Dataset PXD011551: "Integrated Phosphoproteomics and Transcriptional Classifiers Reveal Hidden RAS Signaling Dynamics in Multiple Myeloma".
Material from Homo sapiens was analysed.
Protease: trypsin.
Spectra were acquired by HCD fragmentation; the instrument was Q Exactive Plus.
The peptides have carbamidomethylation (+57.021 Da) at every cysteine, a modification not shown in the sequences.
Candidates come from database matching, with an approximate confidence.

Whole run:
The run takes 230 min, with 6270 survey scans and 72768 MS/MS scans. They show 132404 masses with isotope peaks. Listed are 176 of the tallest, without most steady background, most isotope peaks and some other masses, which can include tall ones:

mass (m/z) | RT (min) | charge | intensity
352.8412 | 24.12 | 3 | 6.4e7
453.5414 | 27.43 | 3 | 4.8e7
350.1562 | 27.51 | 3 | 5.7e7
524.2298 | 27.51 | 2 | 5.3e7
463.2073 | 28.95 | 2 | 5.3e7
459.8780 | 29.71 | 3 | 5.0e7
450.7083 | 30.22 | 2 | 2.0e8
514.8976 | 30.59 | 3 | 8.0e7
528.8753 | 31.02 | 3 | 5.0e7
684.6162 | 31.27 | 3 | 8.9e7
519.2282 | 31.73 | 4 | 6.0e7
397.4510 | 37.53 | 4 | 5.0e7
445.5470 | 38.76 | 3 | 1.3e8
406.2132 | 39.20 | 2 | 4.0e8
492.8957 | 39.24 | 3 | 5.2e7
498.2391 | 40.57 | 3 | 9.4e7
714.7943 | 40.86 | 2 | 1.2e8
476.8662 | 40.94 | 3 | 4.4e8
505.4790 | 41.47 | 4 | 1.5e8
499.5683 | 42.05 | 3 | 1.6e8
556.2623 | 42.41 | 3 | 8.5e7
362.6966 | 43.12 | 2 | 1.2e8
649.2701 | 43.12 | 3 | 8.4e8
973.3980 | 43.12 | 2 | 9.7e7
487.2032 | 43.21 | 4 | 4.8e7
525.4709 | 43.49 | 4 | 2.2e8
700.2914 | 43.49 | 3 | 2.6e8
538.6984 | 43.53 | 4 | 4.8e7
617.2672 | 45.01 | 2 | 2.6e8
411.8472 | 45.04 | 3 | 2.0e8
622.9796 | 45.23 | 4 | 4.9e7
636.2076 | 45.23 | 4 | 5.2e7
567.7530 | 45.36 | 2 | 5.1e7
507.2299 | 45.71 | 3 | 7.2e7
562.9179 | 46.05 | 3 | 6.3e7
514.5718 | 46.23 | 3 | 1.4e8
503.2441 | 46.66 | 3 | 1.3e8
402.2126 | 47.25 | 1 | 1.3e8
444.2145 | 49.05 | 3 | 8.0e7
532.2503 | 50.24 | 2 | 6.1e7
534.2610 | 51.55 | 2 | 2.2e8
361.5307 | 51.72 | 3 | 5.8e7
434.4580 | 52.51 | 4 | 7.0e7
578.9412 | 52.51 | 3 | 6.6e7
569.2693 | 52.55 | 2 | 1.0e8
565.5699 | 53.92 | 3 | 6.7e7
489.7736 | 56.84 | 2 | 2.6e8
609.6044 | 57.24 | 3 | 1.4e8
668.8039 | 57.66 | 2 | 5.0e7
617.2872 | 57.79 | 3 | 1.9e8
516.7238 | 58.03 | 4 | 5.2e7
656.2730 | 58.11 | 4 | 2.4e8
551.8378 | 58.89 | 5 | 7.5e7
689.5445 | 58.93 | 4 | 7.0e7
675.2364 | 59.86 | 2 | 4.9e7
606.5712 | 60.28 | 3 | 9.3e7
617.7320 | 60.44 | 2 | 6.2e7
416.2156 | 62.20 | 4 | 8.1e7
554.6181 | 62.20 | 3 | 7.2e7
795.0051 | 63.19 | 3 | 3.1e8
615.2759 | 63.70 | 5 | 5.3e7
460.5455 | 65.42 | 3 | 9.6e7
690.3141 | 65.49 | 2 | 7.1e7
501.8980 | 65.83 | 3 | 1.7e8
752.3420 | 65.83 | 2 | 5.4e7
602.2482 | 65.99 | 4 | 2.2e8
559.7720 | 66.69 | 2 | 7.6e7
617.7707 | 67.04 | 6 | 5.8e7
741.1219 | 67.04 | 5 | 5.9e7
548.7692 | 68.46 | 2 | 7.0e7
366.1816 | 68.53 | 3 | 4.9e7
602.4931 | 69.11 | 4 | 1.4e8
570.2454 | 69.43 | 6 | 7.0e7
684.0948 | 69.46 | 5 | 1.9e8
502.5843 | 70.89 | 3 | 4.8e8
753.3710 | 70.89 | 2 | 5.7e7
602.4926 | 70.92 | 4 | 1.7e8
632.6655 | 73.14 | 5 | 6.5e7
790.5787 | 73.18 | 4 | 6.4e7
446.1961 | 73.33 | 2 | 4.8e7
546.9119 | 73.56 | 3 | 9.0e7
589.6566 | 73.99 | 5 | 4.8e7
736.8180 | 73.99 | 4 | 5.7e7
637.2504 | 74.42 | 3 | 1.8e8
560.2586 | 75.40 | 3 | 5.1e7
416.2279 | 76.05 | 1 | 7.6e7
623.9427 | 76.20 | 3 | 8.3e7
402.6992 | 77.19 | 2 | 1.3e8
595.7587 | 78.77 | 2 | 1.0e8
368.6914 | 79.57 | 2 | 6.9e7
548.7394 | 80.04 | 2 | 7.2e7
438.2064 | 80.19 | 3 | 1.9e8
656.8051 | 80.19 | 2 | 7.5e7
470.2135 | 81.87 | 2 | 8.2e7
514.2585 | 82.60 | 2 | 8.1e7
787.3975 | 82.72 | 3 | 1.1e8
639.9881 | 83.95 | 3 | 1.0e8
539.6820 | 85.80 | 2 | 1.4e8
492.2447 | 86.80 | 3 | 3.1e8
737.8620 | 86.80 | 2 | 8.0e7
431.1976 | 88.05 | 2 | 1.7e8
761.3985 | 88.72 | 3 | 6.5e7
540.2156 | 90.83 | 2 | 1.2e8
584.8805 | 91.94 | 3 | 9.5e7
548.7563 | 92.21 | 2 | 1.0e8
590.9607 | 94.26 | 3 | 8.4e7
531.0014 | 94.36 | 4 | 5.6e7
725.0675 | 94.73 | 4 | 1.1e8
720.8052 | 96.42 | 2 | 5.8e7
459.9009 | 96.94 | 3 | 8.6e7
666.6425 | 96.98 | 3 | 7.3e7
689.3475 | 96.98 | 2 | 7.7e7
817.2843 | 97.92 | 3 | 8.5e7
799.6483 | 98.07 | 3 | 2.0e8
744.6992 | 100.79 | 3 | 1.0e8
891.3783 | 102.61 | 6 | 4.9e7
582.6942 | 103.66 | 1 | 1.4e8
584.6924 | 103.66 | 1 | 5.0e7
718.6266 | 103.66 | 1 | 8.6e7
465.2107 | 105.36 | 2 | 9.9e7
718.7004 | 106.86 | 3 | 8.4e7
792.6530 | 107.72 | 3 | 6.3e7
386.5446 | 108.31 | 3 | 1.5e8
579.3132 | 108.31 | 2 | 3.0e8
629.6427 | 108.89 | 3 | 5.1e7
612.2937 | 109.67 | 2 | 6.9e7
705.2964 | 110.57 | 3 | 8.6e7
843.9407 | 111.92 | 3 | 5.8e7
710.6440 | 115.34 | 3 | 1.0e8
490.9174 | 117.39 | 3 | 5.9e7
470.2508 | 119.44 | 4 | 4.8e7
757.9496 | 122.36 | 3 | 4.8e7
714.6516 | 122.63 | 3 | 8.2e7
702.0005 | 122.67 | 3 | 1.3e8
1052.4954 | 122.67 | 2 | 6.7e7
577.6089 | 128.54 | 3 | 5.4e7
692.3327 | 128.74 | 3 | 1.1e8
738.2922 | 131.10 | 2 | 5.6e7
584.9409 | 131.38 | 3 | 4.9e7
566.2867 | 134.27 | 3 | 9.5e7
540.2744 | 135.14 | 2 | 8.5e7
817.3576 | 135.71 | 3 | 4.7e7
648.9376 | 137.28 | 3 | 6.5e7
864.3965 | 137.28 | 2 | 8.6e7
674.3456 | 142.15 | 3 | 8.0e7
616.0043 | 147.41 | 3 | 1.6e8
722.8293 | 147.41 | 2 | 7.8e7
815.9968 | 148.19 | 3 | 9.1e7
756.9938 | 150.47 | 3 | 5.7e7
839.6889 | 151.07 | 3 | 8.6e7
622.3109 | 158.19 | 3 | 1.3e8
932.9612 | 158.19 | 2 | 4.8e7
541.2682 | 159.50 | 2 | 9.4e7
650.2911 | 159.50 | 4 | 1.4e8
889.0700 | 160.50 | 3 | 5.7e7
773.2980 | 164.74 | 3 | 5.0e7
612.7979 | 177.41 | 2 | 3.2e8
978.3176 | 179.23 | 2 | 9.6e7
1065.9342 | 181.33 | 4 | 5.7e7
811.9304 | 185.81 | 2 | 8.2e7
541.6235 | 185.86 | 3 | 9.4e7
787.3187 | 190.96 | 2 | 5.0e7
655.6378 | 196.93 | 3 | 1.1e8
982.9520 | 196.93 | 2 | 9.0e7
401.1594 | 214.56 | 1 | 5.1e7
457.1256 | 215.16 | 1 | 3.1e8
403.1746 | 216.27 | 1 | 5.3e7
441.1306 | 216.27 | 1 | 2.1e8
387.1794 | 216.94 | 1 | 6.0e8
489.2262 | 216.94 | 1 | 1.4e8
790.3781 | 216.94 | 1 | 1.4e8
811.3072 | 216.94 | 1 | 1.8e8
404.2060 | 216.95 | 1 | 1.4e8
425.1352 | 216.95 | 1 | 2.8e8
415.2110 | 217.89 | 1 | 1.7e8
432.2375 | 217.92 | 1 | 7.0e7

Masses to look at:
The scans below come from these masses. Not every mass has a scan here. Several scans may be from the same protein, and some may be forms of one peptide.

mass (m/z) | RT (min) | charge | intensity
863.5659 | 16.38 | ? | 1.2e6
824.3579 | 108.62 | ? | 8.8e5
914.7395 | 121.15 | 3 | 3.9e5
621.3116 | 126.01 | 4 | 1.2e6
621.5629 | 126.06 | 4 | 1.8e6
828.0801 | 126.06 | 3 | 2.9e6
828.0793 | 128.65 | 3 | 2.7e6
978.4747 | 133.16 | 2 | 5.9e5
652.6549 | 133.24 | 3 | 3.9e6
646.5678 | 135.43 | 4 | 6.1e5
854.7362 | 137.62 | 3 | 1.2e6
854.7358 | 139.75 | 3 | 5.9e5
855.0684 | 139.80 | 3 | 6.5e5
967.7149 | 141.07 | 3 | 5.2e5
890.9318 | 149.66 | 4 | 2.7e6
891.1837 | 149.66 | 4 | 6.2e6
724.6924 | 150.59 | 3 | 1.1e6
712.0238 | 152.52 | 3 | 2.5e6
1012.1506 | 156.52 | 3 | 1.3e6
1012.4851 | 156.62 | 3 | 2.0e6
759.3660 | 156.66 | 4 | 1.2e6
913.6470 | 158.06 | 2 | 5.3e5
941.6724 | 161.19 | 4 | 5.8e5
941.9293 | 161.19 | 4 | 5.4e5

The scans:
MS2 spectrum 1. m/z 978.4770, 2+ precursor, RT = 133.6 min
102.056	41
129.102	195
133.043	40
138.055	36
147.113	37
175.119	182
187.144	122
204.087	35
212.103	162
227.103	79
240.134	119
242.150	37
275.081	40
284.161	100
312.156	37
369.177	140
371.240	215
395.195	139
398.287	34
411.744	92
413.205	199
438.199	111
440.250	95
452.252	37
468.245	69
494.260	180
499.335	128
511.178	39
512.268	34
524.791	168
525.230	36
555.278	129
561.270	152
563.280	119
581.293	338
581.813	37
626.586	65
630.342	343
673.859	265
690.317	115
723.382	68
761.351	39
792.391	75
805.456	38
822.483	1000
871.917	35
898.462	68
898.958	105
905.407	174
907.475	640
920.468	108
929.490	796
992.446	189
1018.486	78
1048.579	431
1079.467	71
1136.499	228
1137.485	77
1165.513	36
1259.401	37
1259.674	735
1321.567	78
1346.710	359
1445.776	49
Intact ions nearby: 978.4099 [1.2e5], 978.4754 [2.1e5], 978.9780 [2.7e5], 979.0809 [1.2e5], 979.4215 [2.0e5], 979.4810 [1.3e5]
Possible identities: {"TS(ph)LEVSPNPEPPEKPVR": "55%", "T(ph)SLEVSPNPEPPEKPVR": "45%"}
These differ only in where the modification sits.
Labelled peaks (first sequence):
102.056	immonium E
175.119	y1
212.103	int. PN
227.103	int. PE
284.161	b3-H3PO4
371.240	y3
413.205	b4-H3PO4
438.199	int. PNPE
452.252	int. PPEK
499.335	y4
511.178	b4
512.268	b5-H3PO4
524.791	y9 2+
581.813	y10 2+
630.342	y11 2+
673.859	y12 2+
805.456	y7-NH3
822.483	y7
929.490	precursor-H3PO4 2+
1048.579	y9
1259.674	y11
1346.710	y12
1445.776	y13

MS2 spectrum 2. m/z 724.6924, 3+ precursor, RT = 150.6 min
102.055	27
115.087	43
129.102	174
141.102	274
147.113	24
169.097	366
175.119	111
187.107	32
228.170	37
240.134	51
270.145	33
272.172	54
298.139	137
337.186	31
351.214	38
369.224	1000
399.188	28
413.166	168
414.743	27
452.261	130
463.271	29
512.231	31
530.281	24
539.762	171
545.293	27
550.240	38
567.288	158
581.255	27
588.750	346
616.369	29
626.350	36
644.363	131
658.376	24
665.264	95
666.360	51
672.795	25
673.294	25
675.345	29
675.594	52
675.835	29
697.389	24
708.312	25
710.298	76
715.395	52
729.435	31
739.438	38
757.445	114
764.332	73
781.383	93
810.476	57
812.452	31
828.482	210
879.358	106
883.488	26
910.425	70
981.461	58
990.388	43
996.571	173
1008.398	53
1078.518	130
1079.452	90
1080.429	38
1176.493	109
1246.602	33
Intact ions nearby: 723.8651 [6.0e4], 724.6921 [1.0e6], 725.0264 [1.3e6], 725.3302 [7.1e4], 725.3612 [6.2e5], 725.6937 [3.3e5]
Possible identities: {"VKESSIIAPAPAEDVDT(ph)PPR": "99%"}
Labelled peaks:
102.055	immonium E
141.102	int. AP-CO
169.097	int. AP
175.119	y1
228.170	b2
240.134	int. APA
272.172	y2
298.139	int. PAE
337.186	int. APAP
351.214	y3-H2O
369.224	y3
413.166	int. PAED
414.743	b8 2+
452.261	y4-H3PO4
463.271	b9 2+
512.231	int. PAEDV
539.762	y10-H3PO4 2+
550.240	y4
567.288	y5-H3PO4
581.255	int. PAPAED
588.750	y10 2+
616.369	a6
626.350	b6-H2O
644.363	b6
665.264	y5
666.360	y6-H3PO4
672.795	y12 2+
673.294	y12 2+ isotope
708.312	y13 2+
739.438	b7-H2O
757.445	b7
764.332	y6
781.383	y7-H3PO4
810.476	b8-H2O
828.482	b8
879.358	y7
910.425	y8-H3PO4
981.461	y9-H3PO4
990.388	y8-H2O
996.571	b10
1008.398	y8
1078.518	y10-H3PO4
1176.493	y10
1246.602	y12-H3PO4

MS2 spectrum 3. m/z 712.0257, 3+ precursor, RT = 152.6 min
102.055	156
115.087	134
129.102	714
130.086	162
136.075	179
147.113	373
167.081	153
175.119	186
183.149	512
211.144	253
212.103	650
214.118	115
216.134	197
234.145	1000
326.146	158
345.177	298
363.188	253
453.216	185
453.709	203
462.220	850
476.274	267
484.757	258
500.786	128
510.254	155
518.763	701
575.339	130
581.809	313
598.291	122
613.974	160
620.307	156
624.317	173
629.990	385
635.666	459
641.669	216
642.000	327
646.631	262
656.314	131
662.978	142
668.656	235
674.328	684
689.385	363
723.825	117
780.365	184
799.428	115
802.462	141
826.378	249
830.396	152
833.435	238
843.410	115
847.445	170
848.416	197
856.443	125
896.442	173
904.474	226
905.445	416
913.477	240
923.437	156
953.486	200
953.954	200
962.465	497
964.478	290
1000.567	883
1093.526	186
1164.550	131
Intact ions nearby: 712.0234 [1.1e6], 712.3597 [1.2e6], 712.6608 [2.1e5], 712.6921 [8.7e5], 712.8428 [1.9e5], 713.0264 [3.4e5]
Possible identities: {"LPNNSSRPST(ph)PTINVLESK": "85%", "LPNNSSRPS(ph)TPTINVLESK": "5%"}
These differ only in where the modification sits.
Labelled peaks (first sequence):
102.055	immonium E
129.102	y1-H2O
130.086	y1-NH3
147.113	y1
183.149	a2
211.144	b2
212.103	int. PN
214.118	int. NV
216.134	y2-H2O
234.145	y2
326.146	int. PNN
345.177	y3-H2O
363.188	y3
476.274	y4
500.786	y9 2+
518.763	b10-H3PO4 2+
575.339	y5
656.314	int. PNNSSR
674.328	y12-H2O 2+
689.385	y6
780.365	b14 2+
799.428	y15-H3PO4 2+
802.462	y7
848.416	y15 2+
856.443	y16-H3PO4 2+
896.442	y16-H2O 2+
905.445	y16 2+
913.477	y17-H3PO4 2+
953.486	b9
953.954	y17-NH3 2+
962.465	y17 2+
1000.567	y9
1164.550	y10-NH3

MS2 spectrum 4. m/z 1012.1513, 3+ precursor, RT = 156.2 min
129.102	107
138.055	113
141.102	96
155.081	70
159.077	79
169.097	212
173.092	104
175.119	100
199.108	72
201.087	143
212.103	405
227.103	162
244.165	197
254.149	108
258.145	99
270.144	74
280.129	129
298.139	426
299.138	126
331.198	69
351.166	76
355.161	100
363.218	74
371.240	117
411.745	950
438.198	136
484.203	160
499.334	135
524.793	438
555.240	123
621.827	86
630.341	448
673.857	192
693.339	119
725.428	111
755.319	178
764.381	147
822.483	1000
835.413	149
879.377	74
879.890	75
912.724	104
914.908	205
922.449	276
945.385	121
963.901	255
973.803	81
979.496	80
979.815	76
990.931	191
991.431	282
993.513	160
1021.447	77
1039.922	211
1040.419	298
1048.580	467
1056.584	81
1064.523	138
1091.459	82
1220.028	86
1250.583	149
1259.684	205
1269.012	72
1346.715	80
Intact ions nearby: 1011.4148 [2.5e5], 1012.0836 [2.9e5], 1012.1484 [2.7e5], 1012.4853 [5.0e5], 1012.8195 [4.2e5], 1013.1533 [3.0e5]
Possible identities: {"ASLGT(ph)GTAS(ph)PRTSLEVSPNPEPPEKPVR": "20%", "ASLGTGTAS(ph)PRTS(ph)LEVSPNPEPPEKPVR": "15%", "ASLGTGT(ph)AS(ph)PRTSLEVSPNPEPPEKPVR": "10%", "ASLGTGTAS(ph)PRT(ph)SLEVSPNPEPPEKPVR": "5%", "another sequence or form": "50%"}
These differ only in where the modification sits.
Labelled peaks (first sequence):
155.081	int. TA-H2O
159.077	b2
173.092	int. TA
175.119	y1
199.108	int. PE-CO
212.103	int. PN
227.103	int. PE
244.165	a3
254.149	b3-H2O
258.145	int. EK
363.218	y6 2+
371.240	y3
411.745	y7 2+
438.198	int. PNPE
499.334	y4
524.793	y9 2+
621.827	y11-NH3 2+
630.341	y11 2+
673.857	y12 2+
725.428	y6
822.483	y7
879.377	b17-H2O 2+
979.496	precursor-H3PO4 3+
1048.580	y9
1259.684	y11
1346.715	y12

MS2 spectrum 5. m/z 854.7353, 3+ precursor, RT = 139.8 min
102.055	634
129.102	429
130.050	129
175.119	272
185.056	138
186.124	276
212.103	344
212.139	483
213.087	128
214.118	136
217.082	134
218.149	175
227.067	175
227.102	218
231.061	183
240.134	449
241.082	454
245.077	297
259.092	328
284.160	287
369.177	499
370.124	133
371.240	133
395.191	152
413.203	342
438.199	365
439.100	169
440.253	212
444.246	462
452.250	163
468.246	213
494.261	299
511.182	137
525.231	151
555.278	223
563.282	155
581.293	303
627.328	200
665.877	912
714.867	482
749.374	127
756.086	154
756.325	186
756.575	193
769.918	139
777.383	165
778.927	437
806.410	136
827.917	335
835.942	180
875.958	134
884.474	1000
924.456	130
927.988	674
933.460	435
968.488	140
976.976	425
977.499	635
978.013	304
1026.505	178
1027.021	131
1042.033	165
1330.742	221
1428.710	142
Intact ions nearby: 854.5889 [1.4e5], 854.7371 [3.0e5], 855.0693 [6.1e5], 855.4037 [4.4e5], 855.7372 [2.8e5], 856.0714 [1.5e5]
Possible identities: {"TS(ph)LEVSPNPEPPEKPVRT(ph)PEAK": "60%", "T(ph)SLEVSPNPEPPEKPVRT(ph)PEAK": "25%"}
These differ only in where the modification sits.
Labelled peaks (first sequence):
102.055	immonium E
129.102	y1-H2O
212.103	int. PN
218.149	y2
227.102	int. PE
284.160	b3-H3PO4
413.203	b4-H3PO4
438.199	int. PNPE
440.253	y8-H3PO4 2+
444.246	y4
452.250	int. PPEK
511.182	b4
665.877	y12-H3PO4 2+
714.867	y12 2+
778.927	y14-H3PO4 2+
827.917	y14 2+
835.942	y15-H3PO4 2+
884.474	y16-H3PO4 2+
924.456	y16-H2O 2+
927.988	y17-H3PO4 2+
933.460	y16 2+
976.976	y17 2+
977.499	y8
1026.505	y18 2+
1042.033	y19-H3PO4 2+
1330.742	y12-H3PO4
1428.710	y12

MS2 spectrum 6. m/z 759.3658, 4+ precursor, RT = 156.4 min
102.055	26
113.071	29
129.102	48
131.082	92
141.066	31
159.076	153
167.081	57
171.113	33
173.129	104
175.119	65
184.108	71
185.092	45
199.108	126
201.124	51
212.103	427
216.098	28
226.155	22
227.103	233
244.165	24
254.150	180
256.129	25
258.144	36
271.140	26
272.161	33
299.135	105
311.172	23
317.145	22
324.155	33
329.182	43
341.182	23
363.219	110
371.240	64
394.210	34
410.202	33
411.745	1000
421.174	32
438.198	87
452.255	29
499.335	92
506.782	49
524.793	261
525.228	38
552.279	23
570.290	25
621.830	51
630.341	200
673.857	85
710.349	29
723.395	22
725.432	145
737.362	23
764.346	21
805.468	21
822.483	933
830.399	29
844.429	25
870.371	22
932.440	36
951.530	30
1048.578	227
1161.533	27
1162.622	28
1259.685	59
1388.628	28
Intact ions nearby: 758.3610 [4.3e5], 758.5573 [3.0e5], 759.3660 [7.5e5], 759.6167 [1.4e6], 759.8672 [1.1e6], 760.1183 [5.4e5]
Possible identities: {"ASLGTGTAS(ph)PRTS(ph)LEVSPNPEPPEKPVR": "35%", "ASLGTGT(ph)AS(ph)PRTSLEVSPNPEPPEKPVR": "15%", "ASLGTGTAS(ph)PRT(ph)SLEVSPNPEPPEKPVR": "15%", "ASLGT(ph)GTAS(ph)PRTSLEVSPNPEPPEKPVR": "10%", "another sequence or form": "25%"}
These differ only in where the modification sits.
Labelled peaks (first sequence):
102.055	immonium E
131.082	a2
141.066	b2-H2O
159.076	b2
167.081	int. SP-H2O
171.113	int. LG
173.129	int. SL-CO
175.119	y1
184.108	int. PN-CO
185.092	int. SP
199.108	int. PE-CO
201.124	int. SL
212.103	int. PN
216.098	int. GTG
226.155	int. KP
227.103	int. PE
244.165	a3
254.150	b3-H2O
258.144	int. EK
272.161	b3
299.135	int. SPN
311.172	b4-H2O
317.145	int. GTGT
324.155	int. PEP
329.182	b4
363.219	y6 2+
371.240	y3
411.745	y7 2+
438.198	int. PNPE
499.335	y4
524.793	y9 2+
570.290	b7-H2O
621.830	y11-NH3 2+
630.341	y11 2+
673.857	y12 2+
723.395	y13 2+
725.432	y6
822.483	y7
951.530	y8
1048.578	y9
1162.622	y10
1259.685	y11

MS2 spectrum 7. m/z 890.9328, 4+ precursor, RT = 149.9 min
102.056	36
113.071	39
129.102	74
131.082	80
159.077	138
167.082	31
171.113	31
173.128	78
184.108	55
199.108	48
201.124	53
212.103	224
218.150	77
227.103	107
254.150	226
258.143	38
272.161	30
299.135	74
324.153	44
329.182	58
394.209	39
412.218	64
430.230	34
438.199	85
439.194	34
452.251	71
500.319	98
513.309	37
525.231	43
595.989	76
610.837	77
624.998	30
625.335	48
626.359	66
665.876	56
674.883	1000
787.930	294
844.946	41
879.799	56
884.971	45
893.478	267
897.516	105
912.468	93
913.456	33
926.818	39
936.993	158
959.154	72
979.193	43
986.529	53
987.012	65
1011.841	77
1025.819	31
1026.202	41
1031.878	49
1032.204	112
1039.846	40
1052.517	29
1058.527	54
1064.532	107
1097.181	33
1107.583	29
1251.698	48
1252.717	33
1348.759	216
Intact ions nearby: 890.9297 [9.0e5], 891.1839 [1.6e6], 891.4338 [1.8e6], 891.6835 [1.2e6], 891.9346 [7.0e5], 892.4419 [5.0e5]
Possible identities: {"ASLGTGTAS(ph)PRTS(ph)LEVSPNPEPPEKPVRTPEAK": "40%", "ASLGTGT(ph)AS(ph)PRTSLEVSPNPEPPEKPVRTPEAK": "20%", "ASLGTGTAS(ph)PRT(ph)SLEVSPNPEPPEKPVRTPEAK": "15%", "ASLGTGT(ph)ASPRTS(ph)LEVSPNPEPPEKPVRTPEAK": "5%", "another sequence or form": "20%"}
These differ only in where the modification sits.
Labelled peaks (first sequence):
102.056	immonium E
129.102	y1-H2O
131.082	a2
159.077	b2
171.113	int. LG
184.108	int. PN-CO
199.108	int. TP
201.124	y2-NH3
212.103	int. PN
218.150	y2
227.103	int. PE
254.150	b3-H2O
258.143	int. EK
272.161	b3
299.135	int. SPN
324.153	int. PEP
329.182	b4
412.218	b5-H2O
430.230	b5
438.199	int. PNPE
452.251	int. PPEK
513.309	y9 2+
595.989	y16 3+
624.998	y17 3+
625.335	y17 3+ isotope
626.359	y11 2+
665.876	y12-H2O 2+
674.883	y12 2+
787.930	y14 2+
844.946	y15 2+
884.971	y16-NH3 2+
893.478	y16 2+
897.516	y8
912.468	y24 3+
936.993	y17 2+
986.529	y18 2+
1097.181	y30 3+
1107.583	y20 2+
1251.698	y11
1348.759	y12

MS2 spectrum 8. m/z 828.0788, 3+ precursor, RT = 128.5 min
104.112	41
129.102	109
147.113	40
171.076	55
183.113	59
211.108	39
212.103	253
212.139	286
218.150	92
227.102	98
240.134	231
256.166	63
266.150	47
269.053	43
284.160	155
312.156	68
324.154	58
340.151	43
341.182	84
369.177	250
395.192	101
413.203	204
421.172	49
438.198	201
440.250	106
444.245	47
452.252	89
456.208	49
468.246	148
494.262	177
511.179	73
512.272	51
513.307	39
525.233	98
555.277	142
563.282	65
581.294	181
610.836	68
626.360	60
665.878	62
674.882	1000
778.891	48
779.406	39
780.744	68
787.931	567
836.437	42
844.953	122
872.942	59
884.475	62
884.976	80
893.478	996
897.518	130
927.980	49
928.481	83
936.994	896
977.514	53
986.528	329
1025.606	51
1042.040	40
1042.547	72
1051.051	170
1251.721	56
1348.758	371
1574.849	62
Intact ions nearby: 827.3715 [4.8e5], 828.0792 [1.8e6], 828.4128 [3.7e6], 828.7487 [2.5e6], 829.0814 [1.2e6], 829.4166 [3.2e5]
Possible identities: {"TS(ph)LEVSPNPEPPEKPVRTPEAK": "80%", "T(ph)SLEVSPNPEPPEKPVRTPEAK": "20%"}
These differ only in where the modification sits.
Labelled peaks (first sequence):
129.102	y1-H2O
147.113	y1
171.076	b2-H3PO4
212.103	int. PN
218.150	y2
227.102	int. PE
269.053	b2
284.160	b3-H3PO4
324.154	int. PEP
413.203	b4-H3PO4
438.198	int. PNPE
444.245	y4
452.252	int. PPEK
511.179	b4
512.272	b5-H3PO4
513.307	y9 2+
626.360	y11 2+
665.878	y12-H2O 2+
674.882	y12 2+
787.931	y14 2+
836.437	y15-NH3 2+
844.953	y15 2+
884.475	y16-H2O 2+
884.976	y16-H2O 2+ isotope
893.478	y16 2+
897.518	y8
928.481	y17-NH3 2+
936.994	y17 2+
986.528	y18 2+
1025.606	y9
1042.040	y19-H2O 2+
1042.547	y19-H2O 2+ isotope
1051.051	y19 2+
1348.758	y12
1574.849	y14

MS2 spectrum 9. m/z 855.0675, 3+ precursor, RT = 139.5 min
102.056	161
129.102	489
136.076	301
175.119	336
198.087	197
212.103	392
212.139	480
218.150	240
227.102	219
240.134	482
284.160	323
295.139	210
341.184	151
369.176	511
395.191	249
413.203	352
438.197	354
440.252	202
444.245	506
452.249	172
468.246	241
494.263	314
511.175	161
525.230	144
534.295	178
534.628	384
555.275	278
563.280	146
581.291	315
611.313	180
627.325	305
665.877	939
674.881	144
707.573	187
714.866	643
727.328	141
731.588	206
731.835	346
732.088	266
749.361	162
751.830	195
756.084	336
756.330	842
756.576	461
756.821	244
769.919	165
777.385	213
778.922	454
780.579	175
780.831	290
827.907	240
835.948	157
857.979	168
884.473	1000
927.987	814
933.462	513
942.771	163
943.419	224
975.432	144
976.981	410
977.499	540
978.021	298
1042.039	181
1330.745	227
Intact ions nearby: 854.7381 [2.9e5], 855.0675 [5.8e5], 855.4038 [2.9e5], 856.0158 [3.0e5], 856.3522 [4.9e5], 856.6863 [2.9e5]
Possible identities: {"TS(ph)LEVSPNPEPPEKPVRT(ph)PEAK as its M+1 isotope": "65%", "T(ph)SLEVSPNPEPPEKPVRT(ph)PEAK as its M+1 isotope": "25%"}
These differ only in where the modification sits.
Labelled peaks (first sequence):
102.056	immonium E
129.102	y1-H2O
218.150	y2
284.160	b3-H3PO4
413.203	b4-H3PO4
438.197	int. PNPE
440.252	y8-H3PO4 2+
444.245	y4
452.249	int. PPEK
511.175	b4
665.877	y12-H3PO4 2+
714.866	y12 2+
778.922	y14-H3PO4 2+
827.907	y14 2+
835.948	y15-H3PO4 2+
884.473	y16-H3PO4 2+
927.987	y17-H3PO4 2+
933.462	y16 2+
976.981	y17 2+
1042.039	y19-H3PO4 2+
1330.745	y12-H3PO4

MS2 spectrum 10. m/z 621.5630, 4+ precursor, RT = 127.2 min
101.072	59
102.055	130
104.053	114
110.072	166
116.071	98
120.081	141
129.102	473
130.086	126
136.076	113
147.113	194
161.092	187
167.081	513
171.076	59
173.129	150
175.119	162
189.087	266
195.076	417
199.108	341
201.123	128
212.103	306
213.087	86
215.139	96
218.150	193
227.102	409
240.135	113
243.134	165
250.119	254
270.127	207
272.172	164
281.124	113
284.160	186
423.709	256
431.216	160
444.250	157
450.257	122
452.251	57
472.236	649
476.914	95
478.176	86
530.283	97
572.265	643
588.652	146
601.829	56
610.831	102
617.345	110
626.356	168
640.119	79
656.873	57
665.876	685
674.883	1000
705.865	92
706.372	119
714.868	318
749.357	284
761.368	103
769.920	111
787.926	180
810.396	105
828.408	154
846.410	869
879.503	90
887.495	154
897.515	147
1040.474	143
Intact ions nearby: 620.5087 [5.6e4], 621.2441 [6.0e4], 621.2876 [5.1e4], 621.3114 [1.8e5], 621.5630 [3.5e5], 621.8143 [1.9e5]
Possible identities: {"TSLEVS(ph)PNPEPPEKPVRTPEAK as its M+1 isotope": "90%"}
Labelled peaks:
102.055	immonium E
129.102	y1-H2O
130.086	y1-NH3
147.113	y1
161.092	a2
171.076	b2-H2O
189.087	b2
201.123	y2-NH3
218.150	y2
284.160	b3-H2O
431.216	b4
444.250	y4
450.257	y12 3+
452.251	int. PPEK
530.283	b5
617.345	y11-H2O 2+
626.356	y11 2+
665.876	y12-H2O 2+
674.883	y12 2+
787.926	y14 2+
810.396	b8-H3PO4
879.503	y8-H2O
897.515	y8

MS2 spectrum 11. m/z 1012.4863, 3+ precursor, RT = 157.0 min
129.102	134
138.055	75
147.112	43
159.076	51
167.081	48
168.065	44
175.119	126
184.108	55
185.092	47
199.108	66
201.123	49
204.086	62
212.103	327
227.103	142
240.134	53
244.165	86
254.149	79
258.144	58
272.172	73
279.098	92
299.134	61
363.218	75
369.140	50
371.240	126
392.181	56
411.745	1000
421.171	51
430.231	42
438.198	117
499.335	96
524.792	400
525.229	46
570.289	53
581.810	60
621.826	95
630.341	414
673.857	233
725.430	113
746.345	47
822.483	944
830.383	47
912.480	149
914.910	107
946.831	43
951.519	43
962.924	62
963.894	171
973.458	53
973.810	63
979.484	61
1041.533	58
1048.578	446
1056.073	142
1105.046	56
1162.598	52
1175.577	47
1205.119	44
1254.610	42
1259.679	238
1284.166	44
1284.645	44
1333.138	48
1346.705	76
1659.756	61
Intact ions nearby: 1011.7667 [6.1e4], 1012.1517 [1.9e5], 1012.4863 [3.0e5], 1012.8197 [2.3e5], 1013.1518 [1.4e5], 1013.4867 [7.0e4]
Possible identities: {"ASLGTGTAS(ph)PRTS(ph)LEVSPNPEPPEKPVR as its M+1 isotope": "60%", "ASLGTGTAS(ph)PRT(ph)SLEVSPNPEPPEKPVR as its M+1 isotope": "25%", "ASLGTGT(ph)ASPRTS(ph)LEVSPNPEPPEKPVR as its M+1 isotope": "5%"}
These differ only in where the modification sits.
Labelled peaks (first sequence):
159.076	b2
167.081	int. SP-H2O
175.119	y1
184.108	int. PN-CO
185.092	int. SP
199.108	int. PE-CO
201.123	int. SL
212.103	int. PN
227.103	int. PE
240.134	int. EK-H2O
244.165	a3
254.149	b3-H2O
258.144	int. EK
299.134	int. SPN
363.218	y6 2+
371.240	y3
411.745	y7 2+
430.231	b5
438.198	int. PNPE
499.335	y4
524.792	y9 2+
570.289	b7-H2O
581.810	y10 2+
621.826	y11-NH3 2+
630.341	y11 2+
673.857	y12 2+
725.430	y6
746.345	b15-H3PO4 2+
822.483	y7
951.519	y8
979.484	precursor-H3PO4 3+
1048.578	y9
1056.073	y19-H3PO4 2+
1105.046	y19 2+
1259.679	y11
1346.705	y12

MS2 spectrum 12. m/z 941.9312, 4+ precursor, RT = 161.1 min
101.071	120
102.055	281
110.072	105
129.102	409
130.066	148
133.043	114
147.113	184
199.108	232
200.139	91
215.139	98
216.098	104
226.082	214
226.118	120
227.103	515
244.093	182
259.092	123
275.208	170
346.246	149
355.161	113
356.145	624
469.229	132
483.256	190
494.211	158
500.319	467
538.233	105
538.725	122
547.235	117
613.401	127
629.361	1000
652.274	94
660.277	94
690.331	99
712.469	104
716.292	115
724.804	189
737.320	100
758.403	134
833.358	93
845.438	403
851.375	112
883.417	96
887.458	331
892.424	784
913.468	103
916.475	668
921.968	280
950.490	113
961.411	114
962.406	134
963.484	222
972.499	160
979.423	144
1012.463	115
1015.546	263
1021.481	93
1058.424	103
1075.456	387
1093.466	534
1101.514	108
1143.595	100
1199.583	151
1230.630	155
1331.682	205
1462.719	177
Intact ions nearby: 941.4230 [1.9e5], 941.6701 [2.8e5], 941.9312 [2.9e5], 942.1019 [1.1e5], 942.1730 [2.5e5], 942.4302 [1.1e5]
Possible identities: {"ENENIHNQNPEELCTS(ph)PTLMTSQVASEPGEAKK as its M+2 isotope": "90%"}
Labelled peaks:
101.071	immonium Q
102.055	a1
110.072	immonium H
129.102	y1-H2O
133.043	immonium C(cam)
147.113	y1
199.108	int. PT
200.139	int. AK
215.139	int. TL
216.098	a2
226.082	b2-H2O
227.103	int. PE
244.093	b2
259.092	int. EE
275.208	y2
346.246	y3
355.161	int. PGEA
356.145	int. PEE
469.229	int. PEEL
483.256	int. PGEAK
494.211	int. HNQN
538.233	b9-H2O 2+
538.725	b9-NH3 2+
547.235	b9 2+
629.361	y6
660.277	b11 2+
716.292	b12-NH3 2+
724.804	b12 2+
737.320	b6
758.403	y7
833.358	b7-H2O
845.438	y8
851.375	b7
887.458	y17 2+
916.475	y9
921.968	y18-H3PO4 2+
961.411	b8-H2O
962.406	b8-NH3
972.499	y19-H3PO4 2+
979.423	b8
1012.463	y19-H2O 2+
1015.546	y10
1021.481	y19 2+
1075.456	b9-H2O
1093.466	b9
1143.595	y11
1230.630	y12
1331.682	y13
1462.719	y14

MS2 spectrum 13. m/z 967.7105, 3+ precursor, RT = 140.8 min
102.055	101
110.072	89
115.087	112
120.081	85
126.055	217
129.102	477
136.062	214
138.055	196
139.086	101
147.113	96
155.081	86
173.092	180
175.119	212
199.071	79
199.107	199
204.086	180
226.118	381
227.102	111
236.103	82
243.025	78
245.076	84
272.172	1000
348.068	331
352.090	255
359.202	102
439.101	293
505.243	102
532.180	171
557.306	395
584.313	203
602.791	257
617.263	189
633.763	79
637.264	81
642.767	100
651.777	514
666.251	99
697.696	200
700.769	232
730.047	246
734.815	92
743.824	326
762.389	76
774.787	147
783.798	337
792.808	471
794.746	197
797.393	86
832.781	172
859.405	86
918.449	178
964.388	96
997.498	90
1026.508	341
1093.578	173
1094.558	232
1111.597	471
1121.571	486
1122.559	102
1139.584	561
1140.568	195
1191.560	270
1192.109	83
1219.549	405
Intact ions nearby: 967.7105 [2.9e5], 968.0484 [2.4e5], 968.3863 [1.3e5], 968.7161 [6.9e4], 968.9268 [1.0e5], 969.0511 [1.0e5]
Possible identities: {"ATASPRPSSGNIPS(ph)S(ph)PTAS(ph)GGGS(ph)PTSPR": "75%", "another sequence or form": "25%"}
Labelled peaks:
155.081	b2-H2O
173.092	b2
175.119	y1
226.118	b3-H2O
272.172	y2
359.202	y3
505.243	b11-NH3 2+
557.306	y5
584.313	b6
617.263	y13-H3PO4 2+
666.251	y13 2+
700.769	y14-H3PO4 2+
797.393	y9-H3PO4
832.781	y16-H3PO4 2+
964.388	y10-H3PO4
1026.508	b11
1121.571	b12-H2O
1122.559	b12-NH3
1139.584	b12

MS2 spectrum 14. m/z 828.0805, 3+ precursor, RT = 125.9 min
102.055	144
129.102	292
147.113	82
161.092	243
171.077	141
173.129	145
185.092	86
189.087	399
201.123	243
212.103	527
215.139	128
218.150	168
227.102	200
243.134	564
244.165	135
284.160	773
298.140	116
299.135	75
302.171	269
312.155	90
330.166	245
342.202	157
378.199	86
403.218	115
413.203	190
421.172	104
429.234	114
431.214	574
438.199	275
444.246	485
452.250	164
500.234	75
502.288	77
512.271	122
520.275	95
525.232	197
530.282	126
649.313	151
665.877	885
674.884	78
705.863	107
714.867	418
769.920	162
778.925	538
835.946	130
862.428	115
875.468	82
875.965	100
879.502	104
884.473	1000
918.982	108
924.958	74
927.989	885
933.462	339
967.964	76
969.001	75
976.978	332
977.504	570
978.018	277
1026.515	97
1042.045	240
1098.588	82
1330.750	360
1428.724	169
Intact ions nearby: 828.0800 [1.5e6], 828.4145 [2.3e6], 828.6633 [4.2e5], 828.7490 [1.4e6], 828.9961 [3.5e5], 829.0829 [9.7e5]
Possible identities: {"TSLEVSPNPEPPEKPVRT(ph)PEAK": "99%"}
Labelled peaks:
102.055	immonium E
129.102	y1-H2O
147.113	y1
161.092	a2
171.077	b2-H2O
185.092	int. SP
189.087	b2
201.123	y2-NH3
212.103	int. PN
215.139	int. LE-CO
218.150	y2
227.102	int. PE
243.134	int. LE
284.160	b3-H2O
298.140	int. PEA
299.135	int. SPN
302.171	b3
330.166	y3-NH3
342.202	int. LEV
403.218	a4
413.203	b4-H2O
429.234	int. SLEV
431.214	b4
438.199	int. PNPE
444.246	y4
452.250	int. PPEK
502.288	a5
512.271	b5-H2O
530.282	b5
665.877	y12-H3PO4 2+
705.863	y12-H2O 2+
714.867	y12 2+
778.925	y14-H3PO4 2+
835.946	y15-H3PO4 2+
879.502	y8-H3PO4
884.473	y16-H3PO4 2+
927.989	y17-H3PO4 2+
933.462	y16 2+
967.964	y17-H2O 2+
976.978	y17 2+
1026.515	y18 2+
1042.045	y19-H3PO4 2+
1098.588	y20-H3PO4 2+
1330.750	y12-H3PO4
1428.724	y12

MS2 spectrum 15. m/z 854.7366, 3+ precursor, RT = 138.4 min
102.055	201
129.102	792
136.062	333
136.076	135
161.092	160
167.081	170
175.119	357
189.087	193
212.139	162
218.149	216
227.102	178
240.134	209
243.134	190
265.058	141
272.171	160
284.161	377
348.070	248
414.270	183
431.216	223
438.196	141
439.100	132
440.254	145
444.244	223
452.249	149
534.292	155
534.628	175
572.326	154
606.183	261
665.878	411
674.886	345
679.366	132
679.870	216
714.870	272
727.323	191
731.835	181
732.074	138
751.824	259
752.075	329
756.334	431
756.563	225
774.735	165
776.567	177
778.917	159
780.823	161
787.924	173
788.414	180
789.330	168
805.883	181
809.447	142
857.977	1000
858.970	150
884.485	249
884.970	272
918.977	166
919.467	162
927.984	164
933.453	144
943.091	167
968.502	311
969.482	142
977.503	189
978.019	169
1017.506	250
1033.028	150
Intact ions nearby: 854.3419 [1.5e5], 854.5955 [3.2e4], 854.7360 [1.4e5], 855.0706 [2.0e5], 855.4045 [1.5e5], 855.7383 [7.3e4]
Relative to scan 14, this peptide measures about 79.97 Da heavier. The peaks in common include that scan's b2, b4, y2, y4, y12 2+ and y16 2+.
Possible identities: {"TSLEVS(ph)PNPEPPEKPVRT(ph)PEAK": "90%"}
Labelled peaks:
102.055	immonium E
129.102	y1-H2O
161.092	a2
189.087	b2
218.149	y2
284.161	b3-H2O
431.216	b4
438.196	int. PNPE
440.254	y8-H3PO4 2+
444.244	y4
452.249	int. PPEK
665.878	y12-H3PO4 2+
714.870	y12 2+
778.917	y14-H3PO4 2+
884.485	y16-H3PO4 2+
933.453	y16 2+
969.482	b17 2+
1017.506	y18-H3PO4 2+

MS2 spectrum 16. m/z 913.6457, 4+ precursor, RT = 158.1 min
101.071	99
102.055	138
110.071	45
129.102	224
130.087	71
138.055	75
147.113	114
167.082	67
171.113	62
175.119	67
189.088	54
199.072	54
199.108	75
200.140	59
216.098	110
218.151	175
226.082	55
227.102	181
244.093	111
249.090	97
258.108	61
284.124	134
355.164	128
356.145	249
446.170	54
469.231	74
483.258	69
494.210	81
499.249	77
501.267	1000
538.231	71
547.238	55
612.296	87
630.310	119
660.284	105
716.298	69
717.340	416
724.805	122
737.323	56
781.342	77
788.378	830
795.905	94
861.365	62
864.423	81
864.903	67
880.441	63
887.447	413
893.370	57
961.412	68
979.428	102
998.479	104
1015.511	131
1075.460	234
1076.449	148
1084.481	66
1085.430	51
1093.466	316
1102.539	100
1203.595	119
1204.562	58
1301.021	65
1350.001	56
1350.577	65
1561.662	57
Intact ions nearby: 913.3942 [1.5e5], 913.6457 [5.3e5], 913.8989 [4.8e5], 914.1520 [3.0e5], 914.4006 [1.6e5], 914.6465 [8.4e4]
Possible identities: {"ENENIHNQNPEELCTS(ph)PTLM(ox)TSQVASEPGEAK as its M+1 isotope": "80%", "ENENIHNQNPEELCTSPT(ph)LM(ox)TSQVASEPGEAK as its M+1 isotope": "10%", "ENENIHNQNPEELCT(ph)SPTLM(ox)TSQVASEPGEAK as its M+1 isotope": "10%"}
These differ only in where the modification sits.
Labelled peaks (first sequence):
101.071	immonium Q
102.055	a1
110.071	immonium H
129.102	y1-H2O
130.087	y1-NH3
147.113	y1
171.113	int. VA
189.088	int. TS
199.108	int. PT
200.140	y2-H2O
216.098	a2
218.151	y2
226.082	b2-H2O
227.102	int. PE
244.093	b2
249.090	int. M(ox)T
258.108	int. GEA
284.124	int. EPG
355.164	int. PGEA
356.145	int. PEE
469.231	int. PEEL
483.258	y5-H2O
494.210	int. HNQN
499.249	y10-H2O 2+
501.267	y5
538.231	b9-H2O 2+
547.238	b9 2+
612.296	y6-H2O
630.310	y6
660.284	b11 2+
716.298	b12-NH3 2+
717.340	y7
724.805	b12 2+
737.323	b6
781.342	b13 2+
788.378	y8
861.365	b14 2+
887.447	y9
961.412	b8-H2O
979.428	b8
998.479	y10-NH3
1015.511	y10
1075.460	b9-H2O
1076.449	b9-NH3
1085.430	b18-H2O 2+
1093.466	b9
1102.539	y11
1203.595	y12

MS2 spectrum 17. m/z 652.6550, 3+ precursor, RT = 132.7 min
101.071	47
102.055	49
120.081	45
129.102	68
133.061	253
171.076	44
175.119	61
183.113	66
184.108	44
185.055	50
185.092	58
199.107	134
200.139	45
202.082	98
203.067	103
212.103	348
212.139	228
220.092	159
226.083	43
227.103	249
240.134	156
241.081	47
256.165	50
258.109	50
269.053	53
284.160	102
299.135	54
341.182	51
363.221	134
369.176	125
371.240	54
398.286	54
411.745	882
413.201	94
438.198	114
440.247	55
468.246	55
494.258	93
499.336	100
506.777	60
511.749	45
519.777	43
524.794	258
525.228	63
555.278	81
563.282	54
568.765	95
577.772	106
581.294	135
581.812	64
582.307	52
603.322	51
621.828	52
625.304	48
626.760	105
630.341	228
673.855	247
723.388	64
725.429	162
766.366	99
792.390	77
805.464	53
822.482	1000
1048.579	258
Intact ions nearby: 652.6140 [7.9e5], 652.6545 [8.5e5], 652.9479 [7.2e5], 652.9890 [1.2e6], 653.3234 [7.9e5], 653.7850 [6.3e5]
Possible identities: {"TS(ph)LEVSPNPEPPEKPVR": "80%", "T(ph)SLEVSPNPEPPEKPVR": "15%"}
These differ only in where the modification sits.
Labelled peaks (first sequence):
102.055	immonium E
171.076	b2-H3PO4
175.119	y1
184.108	int. PN-CO
185.092	int. SP
199.107	int. PE-CO
212.103	int. PN
227.103	int. PE
269.053	b2
284.160	b3-H3PO4
299.135	int. SPN
363.221	y6 2+
371.240	y3
411.745	y7 2+
413.201	b4-H3PO4
438.198	int. PNPE
499.336	y4
524.794	y9 2+
581.812	y10 2+
621.828	y11-NH3 2+
630.341	y11 2+
673.855	y12 2+
723.388	y13 2+
725.429	y6
805.464	y7-NH3
822.482	y7
1048.579	y9

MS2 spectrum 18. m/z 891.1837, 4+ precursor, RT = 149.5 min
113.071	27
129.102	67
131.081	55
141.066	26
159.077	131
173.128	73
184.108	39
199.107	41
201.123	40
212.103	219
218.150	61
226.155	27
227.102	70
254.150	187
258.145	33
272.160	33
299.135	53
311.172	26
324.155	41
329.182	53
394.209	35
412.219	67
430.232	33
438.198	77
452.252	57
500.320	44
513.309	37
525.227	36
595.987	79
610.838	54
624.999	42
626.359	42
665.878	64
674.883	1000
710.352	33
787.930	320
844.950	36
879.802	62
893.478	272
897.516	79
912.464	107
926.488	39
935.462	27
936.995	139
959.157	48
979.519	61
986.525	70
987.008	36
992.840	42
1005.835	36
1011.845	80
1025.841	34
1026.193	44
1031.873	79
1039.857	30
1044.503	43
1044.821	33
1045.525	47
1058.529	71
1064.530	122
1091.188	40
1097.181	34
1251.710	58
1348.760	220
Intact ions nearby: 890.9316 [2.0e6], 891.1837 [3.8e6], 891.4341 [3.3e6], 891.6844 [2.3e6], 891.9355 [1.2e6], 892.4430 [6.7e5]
Possible identities: {"ASLGTGTAS(ph)PRTS(ph)LEVSPNPEPPEKPVRTPEAK as its M+1 isotope": "35%", "ASLGTGT(ph)AS(ph)PRTSLEVSPNPEPPEKPVRTPEAK as its M+1 isotope": "20%", "ASLGTGTAS(ph)PRT(ph)SLEVSPNPEPPEKPVRTPEAK as its M+1 isotope": "15%", "ASLGTGT(ph)ASPRTS(ph)LEVSPNPEPPEKPVRTPEAK as its M+1 isotope": "5%", "another sequence or form": "25%"}
These differ only in where the modification sits.
Labelled peaks (first sequence):
129.102	y1-H2O
131.081	a2
141.066	b2-H2O
159.077	b2
184.108	int. PN-CO
199.107	int. TP
201.123	y2-NH3
212.103	int. PN
218.150	y2
226.155	int. KP
227.102	int. PE
254.150	b3-H2O
258.145	int. EK
272.160	b3
299.135	int. SPN
311.172	b4-H2O
324.155	int. PEP
329.182	b4
412.219	b5-H2O
430.232	b5
438.198	int. PNPE
452.252	int. PPEK
513.309	y9 2+
595.987	y16 3+
624.999	y17 3+
626.359	y11 2+
665.878	y12-H2O 2+
674.883	y12 2+
787.930	y14 2+
844.950	y15 2+
893.478	y16 2+
897.516	y8
912.464	y24 3+
936.995	y17 2+
986.525	y18 2+
1044.503	y28 3+
1097.181	y30 3+
1251.710	y11
1348.760	y12

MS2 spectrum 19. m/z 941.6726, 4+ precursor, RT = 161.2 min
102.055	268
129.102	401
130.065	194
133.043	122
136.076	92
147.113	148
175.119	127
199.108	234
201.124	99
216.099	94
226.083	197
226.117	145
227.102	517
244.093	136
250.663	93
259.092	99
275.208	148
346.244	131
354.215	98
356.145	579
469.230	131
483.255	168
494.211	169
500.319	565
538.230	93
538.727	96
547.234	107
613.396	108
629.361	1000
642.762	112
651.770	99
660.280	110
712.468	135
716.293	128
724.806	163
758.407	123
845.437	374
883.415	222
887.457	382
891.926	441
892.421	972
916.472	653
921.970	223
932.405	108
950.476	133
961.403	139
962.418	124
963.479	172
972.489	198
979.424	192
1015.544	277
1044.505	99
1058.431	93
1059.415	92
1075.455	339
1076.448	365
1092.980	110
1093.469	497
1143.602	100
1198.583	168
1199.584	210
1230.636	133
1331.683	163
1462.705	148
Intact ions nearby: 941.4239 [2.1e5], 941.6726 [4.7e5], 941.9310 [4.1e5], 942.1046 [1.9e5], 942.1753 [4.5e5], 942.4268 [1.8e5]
Possible identities: {"ENENIHNQNPEELCTS(ph)PTLMTSQVASEPGEAKK as its M+1 isotope": "98%"}
Labelled peaks:
102.055	a1
129.102	y1-H2O
133.043	immonium C(cam)
147.113	y1
199.108	int. PT
216.099	a2
226.083	b2-H2O
227.102	int. PE
244.093	b2
259.092	int. EE
275.208	y2
346.244	y3
356.145	int. PEE
469.230	int. PEEL
483.255	int. PGEAK
494.211	int. HNQN
538.230	b9-H2O 2+
538.727	b9-NH3 2+
547.234	b9 2+
629.361	y6
651.770	b11-NH3 2+
660.280	b11 2+
716.293	b12-NH3 2+
724.806	b12 2+
758.407	y7
845.437	y8
887.457	y17 2+
916.472	y9
921.970	y18-H3PO4 2+
961.403	b8-H2O
972.489	y19-H3PO4 2+
979.424	b8
1015.544	y10
1075.455	b9-H2O
1076.448	b9-NH3
1092.980	y20-NH3 2+
1093.469	b9
1143.602	y11
1230.636	y12
1331.683	y13

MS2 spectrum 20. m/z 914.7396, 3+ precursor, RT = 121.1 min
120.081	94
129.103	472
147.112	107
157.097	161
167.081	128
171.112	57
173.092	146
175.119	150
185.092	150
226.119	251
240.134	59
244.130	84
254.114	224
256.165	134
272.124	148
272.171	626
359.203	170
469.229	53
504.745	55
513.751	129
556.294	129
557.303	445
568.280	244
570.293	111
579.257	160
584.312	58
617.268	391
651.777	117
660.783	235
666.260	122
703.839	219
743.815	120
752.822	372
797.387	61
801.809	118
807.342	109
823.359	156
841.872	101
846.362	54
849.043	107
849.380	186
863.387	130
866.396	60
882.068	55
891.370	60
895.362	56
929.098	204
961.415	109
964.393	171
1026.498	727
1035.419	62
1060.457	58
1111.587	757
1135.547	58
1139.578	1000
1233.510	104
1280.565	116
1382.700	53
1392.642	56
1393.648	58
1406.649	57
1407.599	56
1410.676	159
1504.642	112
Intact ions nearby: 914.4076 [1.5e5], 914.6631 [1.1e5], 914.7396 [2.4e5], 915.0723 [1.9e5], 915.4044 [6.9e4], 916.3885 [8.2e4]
Possible identities: {"ATASPRPSSGNIPSSPTAS(ph)GGGS(ph)PTSPR as its M+1 isotope": "98%"}
Labelled peaks:
157.097	int. SP-CO
167.081	int. SP-H2O
173.092	b2
175.119	y1
185.092	int. SP
226.119	b3-H2O
244.130	b3
254.114	int. PSS-H2O
272.124	int. PSS
272.171	y2
359.203	y3
504.745	b11-H2O 2+
513.751	b11 2+
557.303	y5
570.293	b12 2+
584.312	b6
617.268	y13-H3PO4 2+
660.783	y14-H3PO4 2+
666.260	y13 2+
752.822	y16-H3PO4 2+
797.387	y9-H3PO4
801.809	y16 2+
866.396	y18-H3PO4 2+
895.362	y9
964.393	y10-H3PO4
1026.498	b11
1035.419	y11-H3PO4
1111.587	a12
1139.578	b12
1233.510	y13-H3PO4
1382.700	a15
1393.648	b15-NH3
1407.599	y15-H3PO4
1410.676	b15
1504.642	y16-H3PO4

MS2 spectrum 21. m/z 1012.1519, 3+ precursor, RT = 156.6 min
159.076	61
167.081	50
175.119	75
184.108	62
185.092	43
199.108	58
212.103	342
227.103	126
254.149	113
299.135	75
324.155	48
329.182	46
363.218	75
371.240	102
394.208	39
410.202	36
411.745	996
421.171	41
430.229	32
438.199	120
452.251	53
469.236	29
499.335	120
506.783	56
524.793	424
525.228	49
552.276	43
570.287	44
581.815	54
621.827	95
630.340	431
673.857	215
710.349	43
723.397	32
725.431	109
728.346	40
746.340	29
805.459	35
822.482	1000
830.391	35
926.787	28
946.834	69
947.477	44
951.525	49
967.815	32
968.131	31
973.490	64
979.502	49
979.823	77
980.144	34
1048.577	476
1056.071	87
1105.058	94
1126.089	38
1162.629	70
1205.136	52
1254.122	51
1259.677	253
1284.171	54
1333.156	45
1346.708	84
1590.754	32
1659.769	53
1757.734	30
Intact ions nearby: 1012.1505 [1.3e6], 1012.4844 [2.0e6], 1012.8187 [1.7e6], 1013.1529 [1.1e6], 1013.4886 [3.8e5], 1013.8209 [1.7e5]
Possible identities: {"ASLGTGTAS(ph)PRTS(ph)LEVSPNPEPPEKPVR": "60%", "ASLGTGTAS(ph)PRT(ph)SLEVSPNPEPPEKPVR": "25%", "ASLGTGT(ph)ASPRTS(ph)LEVSPNPEPPEKPVR": "10%"}
These differ only in where the modification sits.
Labelled peaks (first sequence):
159.076	b2
167.081	int. SP-H2O
175.119	y1
184.108	int. PN-CO
185.092	int. SP
199.108	int. PE-CO
212.103	int. PN
227.103	int. PE
254.149	b3-H2O
299.135	int. SPN
324.155	int. PEP
329.182	b4
363.218	y6 2+
371.240	y3
411.745	y7 2+
430.229	b5
438.199	int. PNPE
452.251	int. PPEK
469.236	b6-H2O
499.335	y4
524.793	y9 2+
570.287	b7-H2O
581.815	y10 2+
621.827	y11-NH3 2+
630.340	y11 2+
673.857	y12 2+
723.397	y13 2+
725.431	y6
746.340	b15-H3PO4 2+
805.459	y7-NH3
822.482	y7
951.525	y8
1048.577	y9
1056.071	y19-H3PO4 2+
1105.058	y19 2+
1162.629	y10
1254.122	y23-H3PO4 2+
1259.677	y11
1333.156	y25-H3PO4 2+
1346.708	y12
1590.754	b16-H3PO4

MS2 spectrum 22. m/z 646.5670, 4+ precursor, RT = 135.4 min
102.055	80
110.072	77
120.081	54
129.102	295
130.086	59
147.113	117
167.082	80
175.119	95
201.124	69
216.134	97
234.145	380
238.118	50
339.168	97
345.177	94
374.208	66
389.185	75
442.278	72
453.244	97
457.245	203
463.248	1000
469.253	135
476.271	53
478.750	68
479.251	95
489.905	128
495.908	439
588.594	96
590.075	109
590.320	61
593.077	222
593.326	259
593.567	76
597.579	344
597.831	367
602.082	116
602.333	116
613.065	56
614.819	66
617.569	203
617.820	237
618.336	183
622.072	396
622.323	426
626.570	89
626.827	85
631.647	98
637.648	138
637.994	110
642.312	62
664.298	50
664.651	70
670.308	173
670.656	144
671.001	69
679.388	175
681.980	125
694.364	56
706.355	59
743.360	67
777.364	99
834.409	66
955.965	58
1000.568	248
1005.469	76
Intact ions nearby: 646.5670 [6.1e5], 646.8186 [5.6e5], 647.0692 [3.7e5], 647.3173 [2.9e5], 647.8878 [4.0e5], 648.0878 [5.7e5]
Possible identities: {"RGRLPNNSSRPS(ph)T(ph)PTINVLESK": "45%", "RGRLPNNSS(ph)RPST(ph)PTINVLESK": "10%", "RGRLPNNS(ph)SRPST(ph)PTINVLESK": "10%", "RGRLPNNS(ph)S(ph)RPSTPTINVLESK": "10%", "another sequence or form": "25%"}
These differ only in where the modification sits.
Labelled peaks (first sequence):
102.055	immonium E
129.102	y1-H2O
130.086	y1-NH3
147.113	y1
216.134	y2-H2O
234.145	y2
345.177	y3-H2O
476.271	y4
618.336	b11 2+
622.072	precursor-H3PO4 4+
622.323	precursor-H3PO4 4+ isotope
642.312	precursor-NH3 4+
670.308	b17 3+
743.360	b13-H3PO4 2+
955.965	b17-H3PO4 2+
1000.568	y9

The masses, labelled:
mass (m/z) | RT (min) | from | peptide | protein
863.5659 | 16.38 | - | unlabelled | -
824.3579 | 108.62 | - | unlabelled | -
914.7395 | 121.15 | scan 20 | ATASPRPSSGNIPSSPTAS(ph)GGGS(ph)PTSPR as its M+1 isotope | BIN2
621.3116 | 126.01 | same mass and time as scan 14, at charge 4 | TSLEVSPNPEPPEKPVRT(ph)PEAK | BIN2
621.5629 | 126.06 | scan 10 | TSLEVS(ph)PNPEPPEKPVRTPEAK as its M+1 isotope | BIN2
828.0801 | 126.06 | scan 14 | TSLEVSPNPEPPEKPVRT(ph)PEAK | BIN2
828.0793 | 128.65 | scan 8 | TS(ph)LEVSPNPEPPEKPVRTPEAK (site uncertain) | BIN2
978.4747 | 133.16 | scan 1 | TS(ph)LEVSPNPEPPEKPVR (site uncertain) | BIN2
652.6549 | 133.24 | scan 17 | TS(ph)LEVSPNPEPPEKPVR (site uncertain) | BIN2
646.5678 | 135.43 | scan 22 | RGRLPNNSSRPS(ph)T(ph)PTINVLESK (only a guess) | EZH2, if the peptide is right
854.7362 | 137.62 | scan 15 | TSLEVS(ph)PNPEPPEKPVRT(ph)PEAK | BIN2
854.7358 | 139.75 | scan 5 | TS(ph)LEVSPNPEPPEKPVRT(ph)PEAK (site uncertain) | BIN2
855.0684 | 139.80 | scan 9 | TS(ph)LEVSPNPEPPEKPVRT(ph)PEAK as its M+1 isotope (site uncertain) | BIN2
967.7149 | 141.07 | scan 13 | ATASPRPSSGNIPS(ph)S(ph)PTAS(ph)GGGS(ph)PTSPR (uncertain) | BIN2, if the peptide is right
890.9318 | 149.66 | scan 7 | ASLGTGTAS(ph)PRTS(ph)LEVSPNPEPPEKPVRTPEAK (site uncertain) | BIN2
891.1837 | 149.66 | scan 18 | ASLGTGTAS(ph)PRTS(ph)LEVSPNPEPPEKPVRTPEAK as its M+1 isotope (only a guess) | BIN2, if the peptide is right
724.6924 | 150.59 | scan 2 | VKESSIIAPAPAEDVDT(ph)PPR | EZH2
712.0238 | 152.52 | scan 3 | LPNNSSRPST(ph)PTINVLESK (site uncertain) | EZH2
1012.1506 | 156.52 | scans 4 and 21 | ASLGTGTAS(ph)PRTS(ph)LEVSPNPEPPEKPVR (site uncertain) | BIN2
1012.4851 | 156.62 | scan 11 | ASLGTGTAS(ph)PRTS(ph)LEVSPNPEPPEKPVR as its M+1 isotope (site uncertain) | BIN2
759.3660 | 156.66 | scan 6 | ASLGTGTAS(ph)PRTS(ph)LEVSPNPEPPEKPVR (only a guess) | BIN2, if the peptide is right
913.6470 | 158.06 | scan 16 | ENENIHNQNPEELCTS(ph)PTLM(ox)TSQVASEPGEAK as its M+1 isotope (site uncertain) | BIN2
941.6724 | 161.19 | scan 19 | ENENIHNQNPEELCTS(ph)PTLMTSQVASEPGEAKK as its M+1 isotope | BIN2
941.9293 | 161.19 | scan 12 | ENENIHNQNPEELCTS(ph)PTLMTSQVASEPGEAKK as its M+2 isotope | BIN2

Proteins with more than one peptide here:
- Scans 1, 5, 7, 8, 9, 10, 11, 12, 14, 15, 16, 17, 19, 20 and 21: 7 peptides of Bridging integrator 2 (BIN2, Q9UBW5). These scans cover residues 422-515 of its 565 residues. Scans 4, 6, 13 and 18 may belong here too.
- Scans 2 and 3: 2 peptides of Histone-lysine N-methyltransferase EZH2 (EZH2, Q15910). These scans cover residues 358-376 and 471-490 of its 746 residues. Scan 22 may belong here too.